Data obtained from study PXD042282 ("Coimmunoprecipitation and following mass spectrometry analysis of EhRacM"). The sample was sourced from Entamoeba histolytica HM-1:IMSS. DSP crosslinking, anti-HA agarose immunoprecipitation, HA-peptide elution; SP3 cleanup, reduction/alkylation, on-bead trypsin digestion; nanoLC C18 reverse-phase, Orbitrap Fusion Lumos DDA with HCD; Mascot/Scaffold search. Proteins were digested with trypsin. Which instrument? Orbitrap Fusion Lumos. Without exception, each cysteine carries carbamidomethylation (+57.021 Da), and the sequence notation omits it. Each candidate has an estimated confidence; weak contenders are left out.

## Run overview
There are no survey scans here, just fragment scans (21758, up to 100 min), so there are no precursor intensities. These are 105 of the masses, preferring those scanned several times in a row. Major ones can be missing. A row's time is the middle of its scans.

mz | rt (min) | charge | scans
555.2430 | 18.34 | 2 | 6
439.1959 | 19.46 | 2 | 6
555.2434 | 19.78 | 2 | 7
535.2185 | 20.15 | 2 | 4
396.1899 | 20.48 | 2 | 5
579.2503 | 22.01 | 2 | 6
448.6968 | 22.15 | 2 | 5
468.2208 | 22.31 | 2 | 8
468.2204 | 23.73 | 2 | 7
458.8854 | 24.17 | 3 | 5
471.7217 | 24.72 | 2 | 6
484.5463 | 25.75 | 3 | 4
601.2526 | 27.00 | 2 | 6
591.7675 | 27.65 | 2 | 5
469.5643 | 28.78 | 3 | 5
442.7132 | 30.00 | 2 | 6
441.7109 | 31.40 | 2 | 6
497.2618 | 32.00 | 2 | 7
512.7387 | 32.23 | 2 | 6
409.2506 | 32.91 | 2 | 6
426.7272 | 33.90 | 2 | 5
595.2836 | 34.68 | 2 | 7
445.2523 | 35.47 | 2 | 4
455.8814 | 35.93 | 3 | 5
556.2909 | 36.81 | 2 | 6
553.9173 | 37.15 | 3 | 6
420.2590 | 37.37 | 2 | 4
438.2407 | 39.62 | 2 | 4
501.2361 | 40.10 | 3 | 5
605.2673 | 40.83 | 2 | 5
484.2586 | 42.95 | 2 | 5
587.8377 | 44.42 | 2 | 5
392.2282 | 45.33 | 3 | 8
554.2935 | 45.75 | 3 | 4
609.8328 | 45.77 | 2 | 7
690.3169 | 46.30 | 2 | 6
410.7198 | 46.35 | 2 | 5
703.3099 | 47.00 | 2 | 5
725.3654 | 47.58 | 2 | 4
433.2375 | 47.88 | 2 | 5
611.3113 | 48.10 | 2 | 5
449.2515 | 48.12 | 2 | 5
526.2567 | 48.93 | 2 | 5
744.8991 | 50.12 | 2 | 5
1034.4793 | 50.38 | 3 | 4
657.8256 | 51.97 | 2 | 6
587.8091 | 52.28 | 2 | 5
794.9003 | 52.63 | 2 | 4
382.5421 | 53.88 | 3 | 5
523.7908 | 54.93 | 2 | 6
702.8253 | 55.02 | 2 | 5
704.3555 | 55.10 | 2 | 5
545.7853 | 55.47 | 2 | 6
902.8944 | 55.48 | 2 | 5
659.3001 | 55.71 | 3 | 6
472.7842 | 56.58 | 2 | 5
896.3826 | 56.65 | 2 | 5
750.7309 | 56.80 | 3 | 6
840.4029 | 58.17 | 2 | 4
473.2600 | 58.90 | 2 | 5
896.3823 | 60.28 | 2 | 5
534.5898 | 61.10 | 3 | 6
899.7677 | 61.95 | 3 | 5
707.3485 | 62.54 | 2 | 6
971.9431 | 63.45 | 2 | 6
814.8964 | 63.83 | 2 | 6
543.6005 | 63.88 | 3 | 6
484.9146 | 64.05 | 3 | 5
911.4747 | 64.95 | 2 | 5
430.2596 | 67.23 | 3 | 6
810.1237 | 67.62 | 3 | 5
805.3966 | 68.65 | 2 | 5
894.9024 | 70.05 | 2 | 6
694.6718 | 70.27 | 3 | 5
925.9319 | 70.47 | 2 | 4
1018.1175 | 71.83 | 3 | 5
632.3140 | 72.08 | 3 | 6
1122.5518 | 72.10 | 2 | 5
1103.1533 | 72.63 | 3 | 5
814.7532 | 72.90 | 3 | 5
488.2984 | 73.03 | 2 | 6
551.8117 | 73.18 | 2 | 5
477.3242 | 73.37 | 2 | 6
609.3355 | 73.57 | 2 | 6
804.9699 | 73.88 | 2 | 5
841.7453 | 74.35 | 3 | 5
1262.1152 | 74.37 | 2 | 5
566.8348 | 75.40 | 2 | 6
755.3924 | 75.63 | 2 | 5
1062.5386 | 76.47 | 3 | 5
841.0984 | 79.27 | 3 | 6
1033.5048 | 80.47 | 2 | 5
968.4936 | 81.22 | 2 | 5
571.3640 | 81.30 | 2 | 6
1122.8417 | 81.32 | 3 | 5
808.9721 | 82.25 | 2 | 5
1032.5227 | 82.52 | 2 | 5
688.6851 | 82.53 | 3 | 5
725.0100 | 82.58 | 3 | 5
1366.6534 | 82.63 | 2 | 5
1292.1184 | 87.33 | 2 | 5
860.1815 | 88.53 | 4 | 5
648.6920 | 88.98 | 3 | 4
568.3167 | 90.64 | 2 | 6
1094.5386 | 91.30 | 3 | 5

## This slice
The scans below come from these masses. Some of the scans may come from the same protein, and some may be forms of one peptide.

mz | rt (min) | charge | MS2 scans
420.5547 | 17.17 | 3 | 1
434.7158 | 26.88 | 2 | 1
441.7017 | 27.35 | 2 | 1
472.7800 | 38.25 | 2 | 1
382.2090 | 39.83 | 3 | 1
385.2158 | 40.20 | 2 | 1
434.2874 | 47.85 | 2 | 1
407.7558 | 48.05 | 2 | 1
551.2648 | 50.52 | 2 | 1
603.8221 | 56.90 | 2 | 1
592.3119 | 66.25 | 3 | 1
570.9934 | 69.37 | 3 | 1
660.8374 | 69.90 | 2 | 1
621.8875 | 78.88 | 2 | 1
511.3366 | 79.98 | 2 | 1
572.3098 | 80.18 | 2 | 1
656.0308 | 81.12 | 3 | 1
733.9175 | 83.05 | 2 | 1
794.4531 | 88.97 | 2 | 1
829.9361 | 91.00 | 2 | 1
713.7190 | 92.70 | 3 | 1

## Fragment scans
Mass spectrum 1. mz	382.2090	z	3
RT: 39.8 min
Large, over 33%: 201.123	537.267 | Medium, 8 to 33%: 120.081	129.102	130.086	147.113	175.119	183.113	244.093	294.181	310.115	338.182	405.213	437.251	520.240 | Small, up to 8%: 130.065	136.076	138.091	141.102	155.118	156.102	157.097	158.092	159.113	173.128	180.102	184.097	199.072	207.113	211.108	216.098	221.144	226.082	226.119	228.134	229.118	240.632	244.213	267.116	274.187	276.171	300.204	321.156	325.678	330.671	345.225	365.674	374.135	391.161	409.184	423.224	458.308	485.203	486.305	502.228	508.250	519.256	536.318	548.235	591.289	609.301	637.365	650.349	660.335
Ion assignments:
mz,ion
175.119,y1 +R
338.182,y2 +Y
437.251,y3 +V
536.318,y4 +V
637.365,y5 +T
310.115,b3 +DGH
409.184,b4 +V
508.250,b5 +V
609.301,b6 +T
158.092,y1-NH3
321.156,y2-NH3
591.289,b6-H2O
136.076,Y immonium
Putative peptide: DGHVVTVVYR
Estimated probability: 0.99
Also possible: nothing close
Protein: Translation initiation factor eIF2B subunit epsilon (EHI_131020, C4LXH0)

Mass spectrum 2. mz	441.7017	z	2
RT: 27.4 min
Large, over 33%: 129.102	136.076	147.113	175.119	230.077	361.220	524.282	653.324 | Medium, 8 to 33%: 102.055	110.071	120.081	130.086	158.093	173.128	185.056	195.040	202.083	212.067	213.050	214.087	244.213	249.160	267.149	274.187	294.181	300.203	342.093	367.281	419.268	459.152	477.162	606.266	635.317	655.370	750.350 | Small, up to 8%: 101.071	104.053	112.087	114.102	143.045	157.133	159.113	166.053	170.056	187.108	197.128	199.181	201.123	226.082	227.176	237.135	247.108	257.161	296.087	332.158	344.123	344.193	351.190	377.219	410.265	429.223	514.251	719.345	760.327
Ion assignments:
mz,ion
175.119,y1 +R
274.187,y2 +V
361.220,y3 +S
524.282,y4 +Y
653.324,y5 +E
230.077,b2 +DN
158.093,y1-NH3
257.161,y2-NH3
344.193,y3-NH3
635.317,y5-H2O
212.067,b2-H2O
213.050,b2-NH3
342.093,b3-NH3
202.083,a2
159.113,internal-SV-CO
187.108,internal-SV
102.055,E immonium
112.087,R-NH3 immonium
136.076,Y immonium
Putative peptide: DNEYSVR
Estimated probability: 0.99
Also possible: nothing close
Protein: Translation initiation factor eIF2B subunit epsilon (EHI_131020, C4LXH0)

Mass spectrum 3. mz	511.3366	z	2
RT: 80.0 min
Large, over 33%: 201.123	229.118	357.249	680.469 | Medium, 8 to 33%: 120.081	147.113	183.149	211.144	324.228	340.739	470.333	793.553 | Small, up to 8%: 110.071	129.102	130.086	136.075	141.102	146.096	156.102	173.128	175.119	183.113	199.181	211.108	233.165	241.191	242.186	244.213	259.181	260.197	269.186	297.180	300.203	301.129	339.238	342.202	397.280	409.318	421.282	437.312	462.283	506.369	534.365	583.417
Ion assignments:
mz,ion
147.113,y1 +K
260.197,y2 +L
357.249,y3 +P
470.333,y4 +I
583.417,y5 +I
680.469,y6 +P
340.739,y6++
793.553,y7 +L
397.280,y7++
229.118,b2 +DI
342.202,b3 +L
129.102,y1-H2O
130.086,y1-NH3
242.186,y2-H2O
339.238,y3-H2O
211.108,b2-H2O
201.123,a2
183.149,internal-LP-CO
211.144,internal-LP
324.228,internal-ILP
421.282,internal-PIIP
437.312,internal-ILPI
534.365,internal-PIIPL
Putative peptide: DILPIIPLK
Estimated probability: 0.99
Also possible: nothing close
Protein: Histidine ammonia-lyase (EHI_036510, C4M8F4)

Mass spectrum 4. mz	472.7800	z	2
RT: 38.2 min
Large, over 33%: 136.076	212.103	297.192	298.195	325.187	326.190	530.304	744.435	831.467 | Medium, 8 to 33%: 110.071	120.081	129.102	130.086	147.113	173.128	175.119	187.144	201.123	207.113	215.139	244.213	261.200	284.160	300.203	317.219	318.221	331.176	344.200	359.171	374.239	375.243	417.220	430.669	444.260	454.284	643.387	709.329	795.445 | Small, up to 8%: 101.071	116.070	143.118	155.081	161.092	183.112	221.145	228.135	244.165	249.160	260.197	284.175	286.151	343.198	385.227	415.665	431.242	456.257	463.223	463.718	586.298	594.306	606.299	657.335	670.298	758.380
Ion assignments:
mz,ion
175.119,y1 +R
417.220,y3 +QN
530.304,y4 +I
643.387,y5 +I
744.435,y6 +T
831.467,y7 +S
201.123,b2 +IS
183.112,b2-H2O
284.160,b3-H2O
173.128,a2
101.071,Q immonium
Putative peptide: ISTIIQNR
Estimated probability: 0.99
Also possible: nothing close
Protein: Translation initiation factor eIF2B subunit epsilon (EHI_131020, C4LXH0)

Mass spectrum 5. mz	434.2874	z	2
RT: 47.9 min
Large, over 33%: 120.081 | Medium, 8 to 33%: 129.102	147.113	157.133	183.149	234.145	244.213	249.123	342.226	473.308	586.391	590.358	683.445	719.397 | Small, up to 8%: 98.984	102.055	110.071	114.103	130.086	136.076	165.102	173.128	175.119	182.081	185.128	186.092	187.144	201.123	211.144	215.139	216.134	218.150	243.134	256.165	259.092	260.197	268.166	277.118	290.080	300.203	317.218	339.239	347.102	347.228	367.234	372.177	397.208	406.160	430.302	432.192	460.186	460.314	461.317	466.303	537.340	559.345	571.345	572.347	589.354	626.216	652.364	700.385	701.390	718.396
Ion assignments:
mz,ion
147.113,y1 +K
218.150,y2 +A
317.218,y3 +V
473.308,y5 +GV
586.391,y6 +I
683.445,y7 +P
342.226,y7++
185.128,b2 +LA
129.102,y1-H2O
130.086,y1-NH3
201.123,y2-NH3
157.133,a2
256.165,internal-GVV
268.166,internal-PIG
367.234,internal-PIGV
466.303,internal-PIGVV
537.340,internal-PIGVVA
Putative peptide: LAPIGVVAK
Estimated probability: 0.99
Also possible: nothing close
Protein: Coatomer subunit delta (EHI_169210, C4M239)
Further peaks fit a co-eluting peptide: FEELLSK (2+), giving y2 234.145, b2 277.118, y3 347.228, b3 406.160, y4 460.314, y5 589.354, y6 718.396

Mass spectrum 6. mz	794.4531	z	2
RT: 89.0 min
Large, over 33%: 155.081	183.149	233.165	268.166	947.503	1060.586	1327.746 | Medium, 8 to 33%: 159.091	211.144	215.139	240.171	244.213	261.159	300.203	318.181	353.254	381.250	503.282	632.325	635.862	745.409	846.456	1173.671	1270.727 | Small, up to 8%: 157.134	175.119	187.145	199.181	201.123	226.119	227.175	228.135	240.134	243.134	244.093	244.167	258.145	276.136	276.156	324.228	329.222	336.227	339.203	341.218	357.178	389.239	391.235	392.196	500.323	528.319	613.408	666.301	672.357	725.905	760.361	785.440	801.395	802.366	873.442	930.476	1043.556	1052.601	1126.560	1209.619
Ion assignments:
mz,ion
276.156,y2 +EK
389.239,y3 +L
503.282,y4 +N
632.325,y5 +E
745.409,y6 +L
846.456,y7 +T
947.503,y8 +T
1060.586,y9 +I
1173.671,y10 +I
1270.727,y11 +P
635.862,y11++
1327.746,y12 +G
261.159,b2 +FL
318.181,b3 +G
528.319,b5 +PI
258.145,y2-H2O
930.476,y8-NH3
1043.556,y9-NH3
233.165,a2
500.323,a5
155.081,internal-GP
183.149,internal-PI-CO
187.145,internal-IT-CO
199.181,internal-II-CO
211.144,internal-PI
215.139,internal-IT
227.175,internal-II
228.135,internal-NL
243.134,internal-LE
244.093,internal-EN
268.166,internal-LGP
324.228,internal-PII
357.178,internal-LEN
381.250,internal-LGPI
Putative peptide: FLGPIITTLENLEK
Estimated probability: 0.99
Also possible: nothing close
Protein: Non-canonical E2 ubiquitin-conjugating enzyme C-terminal domain-containing protein (EHI_148780, C4LT46)

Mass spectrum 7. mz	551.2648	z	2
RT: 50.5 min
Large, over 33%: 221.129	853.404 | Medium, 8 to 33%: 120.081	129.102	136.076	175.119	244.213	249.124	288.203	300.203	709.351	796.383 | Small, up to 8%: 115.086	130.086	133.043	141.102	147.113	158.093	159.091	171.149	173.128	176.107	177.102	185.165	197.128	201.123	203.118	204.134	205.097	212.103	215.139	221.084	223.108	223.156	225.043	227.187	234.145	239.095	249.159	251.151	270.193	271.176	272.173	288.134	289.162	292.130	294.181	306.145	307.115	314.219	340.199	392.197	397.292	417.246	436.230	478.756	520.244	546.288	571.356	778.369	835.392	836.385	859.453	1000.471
Ion assignments:
mz,ion
175.119,y1 +R
288.203,y2 +L
417.246,y3 +E
546.288,y4 +E
709.351,y5 +Y
796.383,y6 +S
853.404,y7 +G
1000.471,y8 +F
249.124,b2 +TF
306.145,b3 +G
158.093,y1-NH3
270.193,y2-H2O
271.176,y2-NH3
778.369,y6-H2O
835.392,y7-H2O
836.385,y7-NH3
288.134,b3-H2O
221.129,a2
177.102,internal-FG-CO
205.097,internal-FG
292.130,internal-FGS
120.081,F immonium
136.076,Y immonium
Putative peptide: TFGSYEELR
Estimated probability: 0.99
Also possible: nothing close
Protein: Non-canonical E2 ubiquitin-conjugating enzyme C-terminal domain-containing protein (EHI_148780, C4LT46)

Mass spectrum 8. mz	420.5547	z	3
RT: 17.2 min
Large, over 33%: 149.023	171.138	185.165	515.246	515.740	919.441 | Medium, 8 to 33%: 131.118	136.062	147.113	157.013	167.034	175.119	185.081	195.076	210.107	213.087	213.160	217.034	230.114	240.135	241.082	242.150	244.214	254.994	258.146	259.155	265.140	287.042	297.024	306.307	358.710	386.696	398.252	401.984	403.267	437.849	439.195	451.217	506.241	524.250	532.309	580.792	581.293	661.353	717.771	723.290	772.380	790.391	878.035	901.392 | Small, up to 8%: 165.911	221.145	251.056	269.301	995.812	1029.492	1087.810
Ion assignments:
mz,ion
147.113,y1 +K
403.267,y3 +KQ
532.309,y4 +E
661.353,y5 +E
790.391,y6 +E
919.441,y7 +E
524.250,y8++ +Q
580.792,y9++ +I
213.160,b2 +VI
258.146,y2-NH3
772.380,y6-H2O
386.696,y6-H2O++
451.217,y7-H2O++
1029.492,y8-H2O
515.246,y8-H2O++
515.740,y8-NH3++
581.293,b5-H2O
185.165,a2
242.150,internal-IQ
Putative peptide: VIQEEEEKQK
Estimated probability: 0.99
Also possible: nothing close
Protein: Non-canonical E2 ubiquitin-conjugating enzyme C-terminal domain-containing protein (EHI_148780, C4LT46)

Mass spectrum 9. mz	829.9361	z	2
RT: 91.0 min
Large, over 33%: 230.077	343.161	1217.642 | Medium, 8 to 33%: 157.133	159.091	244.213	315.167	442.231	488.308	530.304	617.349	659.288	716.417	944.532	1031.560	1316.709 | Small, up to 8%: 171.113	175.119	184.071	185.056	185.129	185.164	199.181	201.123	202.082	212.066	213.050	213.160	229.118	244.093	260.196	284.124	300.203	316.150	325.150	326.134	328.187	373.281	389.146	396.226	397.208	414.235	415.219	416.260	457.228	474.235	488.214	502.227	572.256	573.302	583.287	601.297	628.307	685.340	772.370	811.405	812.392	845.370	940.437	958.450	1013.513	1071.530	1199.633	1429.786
Ion assignments:
mz,ion
260.196,y2 +IK
373.281,y3 +I
488.308,y4 +D
617.349,y5 +E
716.417,y6 +V
944.532,y8 +DI
1031.560,y9 +S
1217.642,y10 +W
1316.709,y11 +V
1429.786,y12 +L
230.077,b2 +ND
343.161,b3 +L
442.231,b4 +V
628.307,b5 +W
1199.633,y10-H2O
212.066,b2-H2O
213.050,b2-NH3
325.150,b3-H2O
326.134,b3-NH3
202.082,a2
315.167,a3
414.235,a4
185.164,internal-LV-CO
201.123,internal-DL-CO
213.160,internal-LV
229.118,internal-DL
316.150,internal-SDI
328.187,internal-DLV
389.146,internal-WSD
415.219,internal-SDIV
457.228,internal-DIVE
488.214,internal-VWSD
502.227,internal-WSDI
159.091,W immonium
Putative peptide: NDLVWSDIVEDIIK
Estimated probability: 0.99
Also possible: nothing close
Protein: Sec7 domain protein (EHI_103820, C4LVM4)

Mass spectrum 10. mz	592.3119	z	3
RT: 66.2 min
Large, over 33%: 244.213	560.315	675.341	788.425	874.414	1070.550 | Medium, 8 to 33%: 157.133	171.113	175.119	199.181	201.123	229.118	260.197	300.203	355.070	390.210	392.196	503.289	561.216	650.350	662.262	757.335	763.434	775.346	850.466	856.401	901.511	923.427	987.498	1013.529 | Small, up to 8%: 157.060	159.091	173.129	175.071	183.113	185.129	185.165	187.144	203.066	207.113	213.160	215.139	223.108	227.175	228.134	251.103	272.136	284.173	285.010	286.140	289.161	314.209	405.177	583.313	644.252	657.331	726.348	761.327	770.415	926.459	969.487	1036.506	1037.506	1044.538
Ion assignments:
mz,ion
175.119,y1 +R
289.161,y2 +N
390.210,y3 +T
503.289,y4 +L
560.315,y5 +G
675.341,y6 +D
788.425,y7 +I
901.511,y8 +I
203.066,b2 +SD
561.216,b5 +DDK
662.262,b6 +T
775.346,b7 +I
874.414,b8 +V
987.498,b9 +I
272.136,y2-NH3
657.331,y6-H2O
770.415,y7-H2O
644.252,b6-H2O
757.335,b7-H2O
856.401,b8-H2O
969.487,b9-H2O
175.071,a2
185.165,internal-IV-CO
187.144,internal-TI-CO
199.181,internal-II-CO
201.123,internal-ID-CO
213.160,internal-IV
215.139,internal-TI
227.175,internal-II
229.118,internal-ID
286.140,internal-IDG
314.209,internal-TIV
Putative peptide: SDDDKTIVIIDGLTNR
Estimated probability: 0.99
Also possible: nothing close
Protein: Translation initiation factor eIF2B subunit epsilon (EHI_131020, C4LXH0)
Further peaks fit a co-eluting peptide: IGYSLFEQVK (2+), giving b2 171.113, y5 650.350, y6 763.434, y7 850.466, y8 1013.529, y9 1070.550

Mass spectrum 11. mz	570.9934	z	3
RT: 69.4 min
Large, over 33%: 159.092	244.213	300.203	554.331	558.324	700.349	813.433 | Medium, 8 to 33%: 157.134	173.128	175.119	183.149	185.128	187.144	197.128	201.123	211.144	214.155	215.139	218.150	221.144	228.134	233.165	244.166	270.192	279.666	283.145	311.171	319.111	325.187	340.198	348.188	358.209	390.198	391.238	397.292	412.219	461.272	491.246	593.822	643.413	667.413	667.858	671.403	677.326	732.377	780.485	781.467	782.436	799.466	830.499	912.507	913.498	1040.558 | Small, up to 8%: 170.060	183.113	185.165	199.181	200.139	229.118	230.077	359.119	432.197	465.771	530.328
Ion assignments:
mz,ion
348.188,y3 +NSK
461.272,y4 +L
558.324,y5 +P
279.666,y5++
671.403,y6 +I
799.466,y7 +Q
700.349,b6
813.433,b7 +L
912.507,b8 +V
1040.558,b9 +Q
782.436,y7-NH3
325.187,internal-PLN
412.219,internal-PLNS
Putative peptide: KLDDIDLVQIPLNSK
Estimated probability: 0.99
Also possible: nothing close
Protein: Uncharacterized protein (EHI_177340, C4LY38)

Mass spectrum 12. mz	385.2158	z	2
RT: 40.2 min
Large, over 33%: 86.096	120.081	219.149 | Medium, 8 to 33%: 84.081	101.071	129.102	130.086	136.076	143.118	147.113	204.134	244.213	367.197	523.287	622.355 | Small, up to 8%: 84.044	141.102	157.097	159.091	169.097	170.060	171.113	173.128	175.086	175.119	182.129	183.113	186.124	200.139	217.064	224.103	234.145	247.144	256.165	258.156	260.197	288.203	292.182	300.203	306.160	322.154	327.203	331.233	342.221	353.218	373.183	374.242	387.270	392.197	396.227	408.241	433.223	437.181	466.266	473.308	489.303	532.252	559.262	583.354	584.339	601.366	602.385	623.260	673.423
Ion assignments:
mz,ion
147.113,y1 +K
204.134,y2 +G
367.197,y3 +Y
466.266,y4 +V
523.287,y5 +G
622.355,y6 +V
247.144,b2 +FV
129.102,y1-H2O
130.086,y1-NH3
186.124,y2-H2O
219.149,a2
157.097,internal-VG
256.165,internal-VGV
84.081,K-NH3 immonium
120.081,F immonium
136.076,Y immonium
Putative peptide: FVGVYGK
Estimated probability: 0.99
Also possible: nothing close
Protein: Uncharacterized protein (EHI_177340, C4LY38)

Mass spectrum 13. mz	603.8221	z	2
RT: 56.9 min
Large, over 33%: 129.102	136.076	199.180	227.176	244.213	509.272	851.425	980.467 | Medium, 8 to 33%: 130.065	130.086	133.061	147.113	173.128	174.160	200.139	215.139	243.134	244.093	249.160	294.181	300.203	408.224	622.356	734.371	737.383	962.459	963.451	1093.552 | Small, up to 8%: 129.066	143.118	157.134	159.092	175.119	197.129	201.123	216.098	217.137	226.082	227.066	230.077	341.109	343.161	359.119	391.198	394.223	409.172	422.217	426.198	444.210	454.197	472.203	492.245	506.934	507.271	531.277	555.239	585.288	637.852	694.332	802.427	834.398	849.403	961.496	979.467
Ion assignments:
mz,ion
147.113,y1 +K
294.181,y2 +F
408.224,y3 +N
509.272,y4 +T
622.356,y5 +I
737.383,y6 +D
851.425,y7 +N
980.467,y8 +E
1093.552,y9 +L
227.176,b2 +IL
585.288,b5 +END
129.102,y1-H2O
130.086,y1-NH3
391.198,y3-NH3
492.245,y4-NH3
834.398,y7-NH3
962.459,y8-H2O
963.451,y8-NH3
199.180,a2
197.129,internal-IT-H2O
215.139,internal-IT
216.098,internal-TN
226.082,internal-EN-H2O
230.077,internal-ND
243.134,internal-LE
244.093,internal-EN
341.109,internal-END-H2O
343.161,internal-NDI
359.119,internal-END
444.210,internal-NDIT
472.203,internal-LEND
Putative peptide: ILENDITNFK
Estimated probability: 0.99
Also possible: nothing close
Protein: Translation initiation factor eIF2B subunit epsilon (EHI_131020, C4LXH0)

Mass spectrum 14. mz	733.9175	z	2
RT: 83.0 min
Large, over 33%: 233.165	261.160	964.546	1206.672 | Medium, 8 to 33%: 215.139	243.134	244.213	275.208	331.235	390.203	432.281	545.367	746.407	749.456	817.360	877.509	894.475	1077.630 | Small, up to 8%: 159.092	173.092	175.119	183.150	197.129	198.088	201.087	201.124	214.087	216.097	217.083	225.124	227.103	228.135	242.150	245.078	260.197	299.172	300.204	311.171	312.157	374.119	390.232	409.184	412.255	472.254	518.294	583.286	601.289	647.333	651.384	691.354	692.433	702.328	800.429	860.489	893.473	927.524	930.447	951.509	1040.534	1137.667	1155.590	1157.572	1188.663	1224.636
Ion assignments:
mz,ion
260.197,y2 +LK
331.235,y3 +A
432.281,y4 +T
545.367,y5 +L
692.433,y6 +F
749.456,y7 +G
877.509,y8 +Q
964.546,y9 +S
1077.630,y10 +L
1206.672,y11 +E
261.160,b2 +FI
390.203,b3 +E
860.489,y8-NH3
1188.663,y11-H2O
233.165,a2
173.092,internal-TA
197.129,internal-LT-H2O
198.088,internal-SQ-H2O
201.124,internal-LS
215.139,internal-LT
216.097,internal-SQ
225.124,internal-IE-H2O
243.134,internal-IE
Putative peptide: FIELSQGFLTALK
Estimated probability: 0.99
Also possible: nothing close
Protein: Translation initiation factor eIF2B subunit epsilon (EHI_131020, C4LXH0)

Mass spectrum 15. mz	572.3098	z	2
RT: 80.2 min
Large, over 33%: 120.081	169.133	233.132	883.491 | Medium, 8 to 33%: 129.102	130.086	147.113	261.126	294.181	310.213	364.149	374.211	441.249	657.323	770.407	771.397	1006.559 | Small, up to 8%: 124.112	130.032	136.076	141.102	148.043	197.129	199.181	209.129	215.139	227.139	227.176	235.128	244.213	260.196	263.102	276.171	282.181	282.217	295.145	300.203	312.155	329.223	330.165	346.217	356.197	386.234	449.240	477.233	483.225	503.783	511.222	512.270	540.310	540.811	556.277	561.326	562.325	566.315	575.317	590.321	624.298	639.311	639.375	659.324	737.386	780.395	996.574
Ion assignments:
mz,ion
147.113,y1 +K
294.181,y2 +F
441.249,y3 +F
556.277,y4 +D
657.323,y5 +T
770.407,y6 +L
883.491,y7 +I
996.574,y8 +I
261.126,b2 +M[Oxidation]I
374.211,b3 +I
129.102,y1-H2O
130.086,y1-NH3
276.171,y2-H2O
639.311,y5-H2O
197.129,b2-CH4SO
310.213,b3-CH4SO
356.197,b3-H2O
639.375,b6-CH4SO
233.132,a2
346.217,a3
540.310,prec-CH4SO++
199.181,internal-II-CO
215.139,internal-LT
227.176,internal-II
263.102,internal-DF
295.145,internal-FF
312.155,internal-LTD-H2O
330.165,internal-LTD
364.149,internal-TDF
477.233,internal-LTDF
511.222,internal-TDFF
120.081,F immonium
540.811,prec-CH4SO++ iso1
Putative peptide: M[Oxidation]IILTDFFK
Estimated probability: 0.99
Also possible: nothing close
Protein: Non-canonical E2 ubiquitin-conjugating enzyme C-terminal domain-containing protein (EHI_148780, C4LT46)

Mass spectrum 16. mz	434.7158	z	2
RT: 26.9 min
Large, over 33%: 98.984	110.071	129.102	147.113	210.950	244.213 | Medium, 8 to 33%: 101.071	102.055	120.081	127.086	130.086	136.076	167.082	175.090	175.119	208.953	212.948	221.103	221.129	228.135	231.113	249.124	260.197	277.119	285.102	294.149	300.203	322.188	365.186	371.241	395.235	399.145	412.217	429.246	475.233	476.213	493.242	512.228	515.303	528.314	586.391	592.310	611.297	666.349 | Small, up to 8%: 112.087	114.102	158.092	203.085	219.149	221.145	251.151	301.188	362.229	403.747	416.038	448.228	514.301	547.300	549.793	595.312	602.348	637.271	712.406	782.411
Ion assignments:
mz,ion
147.113,y1 +K
294.149,y2 +M[Oxidation]
365.186,y3 +A
493.242,y4 +Q
592.310,y5 +V
277.119,b2 +EF
129.102,y1-H2O
130.086,y1-NH3
301.188,y3-CH4SO
429.246,y4-CH4SO
475.233,y4-H2O
476.213,y4-NH3
528.314,y5-CH4SO
102.055,a1
249.124,a2
101.071,Q immonium
120.081,F immonium
Putative peptide: EFVQAM[Oxidation]K
Estimated probability: 0.90
Also possible: nothing close
Protein: Sec7 domain protein (EHI_103820, C4LVM4)

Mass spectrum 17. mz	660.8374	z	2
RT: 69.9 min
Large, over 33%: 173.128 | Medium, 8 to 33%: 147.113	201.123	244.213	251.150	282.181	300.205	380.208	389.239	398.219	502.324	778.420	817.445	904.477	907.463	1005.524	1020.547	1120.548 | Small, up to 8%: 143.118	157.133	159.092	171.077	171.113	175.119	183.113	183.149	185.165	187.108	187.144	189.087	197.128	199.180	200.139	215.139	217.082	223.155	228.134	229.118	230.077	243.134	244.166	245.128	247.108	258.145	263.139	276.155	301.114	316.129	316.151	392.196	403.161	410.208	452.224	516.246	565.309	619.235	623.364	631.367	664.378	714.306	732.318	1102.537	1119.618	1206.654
Ion assignments:
mz,ion
147.113,y1 +K
276.155,y2 +E
389.239,y3 +L
502.324,y4 +I
631.367,y5 +E
817.445,y6 +W
904.477,y7 +S
1005.524,y8 +T
1120.548,y9 +D
201.123,b2 +SL
316.151,b3 +D
258.145,y2-H2O
1102.537,y9-H2O
183.113,b2-H2O
173.128,a2
171.077,internal-TS-H2O
189.087,internal-TS
215.139,internal-EI-CO
217.082,internal-DT
229.118,internal-LD
243.134,internal-EI
316.129,internal-WE
403.161,internal-SWE
516.246,internal-SWEI
159.092,W immonium
Putative peptide: SLDTSWEILEK
Estimated probability: 0.99
Also possible: nothing close
Protein: Translation initiation factor eIF2B subunit epsilon (EHI_131020, C4LXH0)

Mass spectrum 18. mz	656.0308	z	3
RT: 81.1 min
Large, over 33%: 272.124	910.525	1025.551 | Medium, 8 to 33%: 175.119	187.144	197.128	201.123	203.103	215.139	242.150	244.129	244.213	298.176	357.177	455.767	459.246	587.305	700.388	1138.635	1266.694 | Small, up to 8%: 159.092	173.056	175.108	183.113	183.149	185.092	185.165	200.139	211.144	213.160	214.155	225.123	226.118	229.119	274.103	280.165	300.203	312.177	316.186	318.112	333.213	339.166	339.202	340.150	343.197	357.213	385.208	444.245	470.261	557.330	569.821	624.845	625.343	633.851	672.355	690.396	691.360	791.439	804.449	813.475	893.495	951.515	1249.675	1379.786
Ion assignments:
mz,ion
175.119,y1 +R
312.177,y2 +H
459.246,y3 +F
813.475,y6 +ILQ
910.525,y7 +P
455.767,y7++
1025.551,y8 +D
1138.635,y9 +L
569.821,y9++
633.851,y10++ +Q
690.396,y11++ +L
791.439,y13++ +TT
173.056,b2 +GD
272.124,b3 +V
385.208,b4 +I
587.305,b6 +TT
700.388,b7 +L
1266.694,b12
1379.786,b13 +L
893.495,y7-NH3
624.845,y10-H2O++
625.343,y10-NH3++
1249.675,b12-NH3
244.129,a3
357.213,a4
175.108,internal-TT-CO
183.149,internal-PI-CO
185.092,internal-TT-H2O
185.165,internal-VI-CO
187.144,internal-IT-CO
197.128,internal-IT-H2O
201.123,internal-LD-CO
203.103,internal-TT
211.144,internal-PI
213.160,internal-VI
214.155,internal-LQ-CO
215.139,internal-IT
229.119,internal-LD
242.150,internal-LQ
298.176,internal-ITT-H2O
316.186,internal-ITT
343.197,internal-TLQ
357.177,internal-QLD
444.245,internal-TTLQ
470.261,internal-LQLD
Putative peptide: GDVITTLQLDPILQFHR
Estimated probability: 0.99
Also possible: nothing close
Protein: Translation initiation factor eIF2B subunit epsilon (EHI_131020, C4LXH0)

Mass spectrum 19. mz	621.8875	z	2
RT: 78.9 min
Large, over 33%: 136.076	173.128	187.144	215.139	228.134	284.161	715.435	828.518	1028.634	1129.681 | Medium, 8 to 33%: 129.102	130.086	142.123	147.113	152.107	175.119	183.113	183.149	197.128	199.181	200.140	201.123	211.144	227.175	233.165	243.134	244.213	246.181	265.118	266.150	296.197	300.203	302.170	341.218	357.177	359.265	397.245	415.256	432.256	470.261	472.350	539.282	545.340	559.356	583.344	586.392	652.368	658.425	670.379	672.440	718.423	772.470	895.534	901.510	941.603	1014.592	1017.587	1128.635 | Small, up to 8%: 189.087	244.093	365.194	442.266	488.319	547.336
Ion assignments:
mz,ion
147.113,y1 +K
246.181,y2 +V
359.265,y3 +I
472.350,y4 +L
586.392,y5 +N
715.435,y6 +E
828.518,y7 +L
941.603,y8 +I
1028.634,y9 +S
1129.681,y10 +T
215.139,b2 +IT
302.170,b3 +S
415.256,b4 +I
129.102,y1-H2O
130.086,y1-NH3
197.128,b2-H2O
284.161,b3-H2O
397.245,b4-H2O
187.144,a2
173.128,internal-SI-CO
183.113,internal-SI-H2O
189.087,internal-TS
199.181,internal-IL-CO
200.140,internal-NL-CO
201.123,internal-SI
227.175,internal-IL
228.134,internal-NL
243.134,internal-LE
244.093,internal-EN
341.218,internal-NLI
357.177,internal-LEN
470.261,internal-ILEN
Putative peptide: ITSILENLIVK
Estimated probability: 0.99
Also possible: nothing close
Protein: Dilute domain-containing protein (EHI_192140, C4M754)

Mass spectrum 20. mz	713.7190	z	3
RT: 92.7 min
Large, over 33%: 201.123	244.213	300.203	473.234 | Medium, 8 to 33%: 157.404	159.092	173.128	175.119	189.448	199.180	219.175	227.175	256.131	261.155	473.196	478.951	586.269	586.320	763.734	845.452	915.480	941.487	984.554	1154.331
Ion assignments:
mz,ion
261.155,y2 +NK
473.234,y4 +PD
586.320,y5 +I
915.480,y8 +SEI
227.175,b2 +IL
586.269,b5 +DDE
941.487,b8 +LIE
199.180,a2
Putative peptide: ILDDELIEIAVSEIIPDNK
Estimated probability: 0.90
Also possible: nothing close
Protein: Non-canonical E2 ubiquitin-conjugating enzyme C-terminal domain-containing protein (EHI_148780, C4LT46)

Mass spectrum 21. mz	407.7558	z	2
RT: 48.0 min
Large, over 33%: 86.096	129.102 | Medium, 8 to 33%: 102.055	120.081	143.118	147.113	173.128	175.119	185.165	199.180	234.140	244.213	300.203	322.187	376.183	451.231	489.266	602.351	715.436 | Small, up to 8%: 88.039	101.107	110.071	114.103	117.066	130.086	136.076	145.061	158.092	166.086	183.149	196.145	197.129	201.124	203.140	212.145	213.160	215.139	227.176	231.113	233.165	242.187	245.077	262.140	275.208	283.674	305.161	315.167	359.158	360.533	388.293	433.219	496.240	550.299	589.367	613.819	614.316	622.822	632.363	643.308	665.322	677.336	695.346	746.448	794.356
Ion assignments:
mz,ion
147.113,y1 +K
262.140,y2 +D
376.183,y3 +N
489.266,y4 +L
602.351,y5 +L
715.436,y6 +L
213.160,b2 +VL
129.102,y1-H2O
130.086,y1-NH3
359.158,y3-NH3
185.165,a2
86.096,L/I immonium
88.039,D immonium
101.107,K immonium
Putative peptide: VLLLNDK
Estimated probability: 0.99
Also possible: nothing close
Protein: Dilute domain-containing protein (EHI_192140, C4M754)

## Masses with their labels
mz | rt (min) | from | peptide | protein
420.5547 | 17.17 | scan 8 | VIQEEEEKQK | Non-canonical E2 ubiquitin-conjugating enzyme C-terminal domain-containing protein (C4LT46)
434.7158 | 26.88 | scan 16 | EFVQAM[Oxidation]K | Sec7 domain protein (C4LVM4)
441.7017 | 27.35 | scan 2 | DNEYSVR | Translation initiation factor eIF2B subunit epsilon (C4LXH0)
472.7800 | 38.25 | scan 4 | ISTIIQNR | Translation initiation factor eIF2B subunit epsilon (C4LXH0)
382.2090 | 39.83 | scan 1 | DGHVVTVVYR | Translation initiation factor eIF2B subunit epsilon (C4LXH0)
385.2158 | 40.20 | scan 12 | FVGVYGK | Uncharacterized protein (C4LY38)
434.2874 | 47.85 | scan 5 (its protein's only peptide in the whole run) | LAPIGVVAK | Coatomer subunit delta (C4M239) (rests on one peptide)
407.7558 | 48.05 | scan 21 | VLLLNDK | Dilute domain-containing protein (C4M754)
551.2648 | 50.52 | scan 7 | TFGSYEELR | Non-canonical E2 ubiquitin-conjugating enzyme C-terminal domain-containing protein (C4LT46)
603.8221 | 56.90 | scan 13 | ILENDITNFK | Translation initiation factor eIF2B subunit epsilon (C4LXH0)
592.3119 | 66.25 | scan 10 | SDDDKTIVIIDGLTNR | Translation initiation factor eIF2B subunit epsilon (C4LXH0)
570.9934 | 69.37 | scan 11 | KLDDIDLVQIPLNSK | Uncharacterized protein (C4LY38)
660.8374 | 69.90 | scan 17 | SLDTSWEILEK | Translation initiation factor eIF2B subunit epsilon (C4LXH0)
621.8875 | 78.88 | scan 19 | ITSILENLIVK | Dilute domain-containing protein (C4M754)
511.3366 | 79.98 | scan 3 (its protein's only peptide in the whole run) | DILPIIPLK | Histidine ammonia-lyase (C4M8F4) (rests on one peptide)
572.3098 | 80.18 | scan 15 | M[Oxidation]IILTDFFK | Non-canonical E2 ubiquitin-conjugating enzyme C-terminal domain-containing protein (C4LT46)
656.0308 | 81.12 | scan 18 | GDVITTLQLDPILQFHR | Translation initiation factor eIF2B subunit epsilon (C4LXH0)
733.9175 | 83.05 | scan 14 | FIELSQGFLTALK | Translation initiation factor eIF2B subunit epsilon (C4LXH0)
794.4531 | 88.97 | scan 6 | FLGPIITTLENLEK | Non-canonical E2 ubiquitin-conjugating enzyme C-terminal domain-containing protein (C4LT46)
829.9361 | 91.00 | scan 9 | NDLVWSDIVEDIIK | Sec7 domain protein (C4LVM4)
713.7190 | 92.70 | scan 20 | ILDDELIEIAVSEIIPDNK | Non-canonical E2 ubiquitin-conjugating enzyme C-terminal domain-containing protein (C4LT46)

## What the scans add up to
- Scans 1, 2, 4, 10, 13, 14, 17 and 18: 8 peptides of Translation initiation factor eIF2B subunit epsilon (EHI_131020, C4LXH0). These scans cover residues 64-71, 111-127, 132-141, 151-166, 236-245, 253-259, 520-530 and 593-605 of its 634 residues.
- Scans 6, 7, 8, 15 and 20: 5 peptides of Non-canonical E2 ubiquitin-conjugating enzyme C-terminal domain-containing protein (EHI_148780, C4LT46). These scans cover residues 68-77, 292-310, 506-519 and 534-551 of its 605 residues.
- Scans 9 and 16: 2 peptides of Sec7 domain protein (EHI_103820, C4LVM4). These scans cover residues 504-510 and 800-813 of its 1163 residues.
- Scans 11 and 12: 2 peptides of Uncharacterized protein (EHI_177340, C4LY38). These scans cover residues 101-115 and 248-254 of its 342 residues.
- Scans 19 and 21: 2 peptides of Dilute domain-containing protein (EHI_192140, C4M754). These scans cover residues 477-483 and 504-514 of its 581 residues.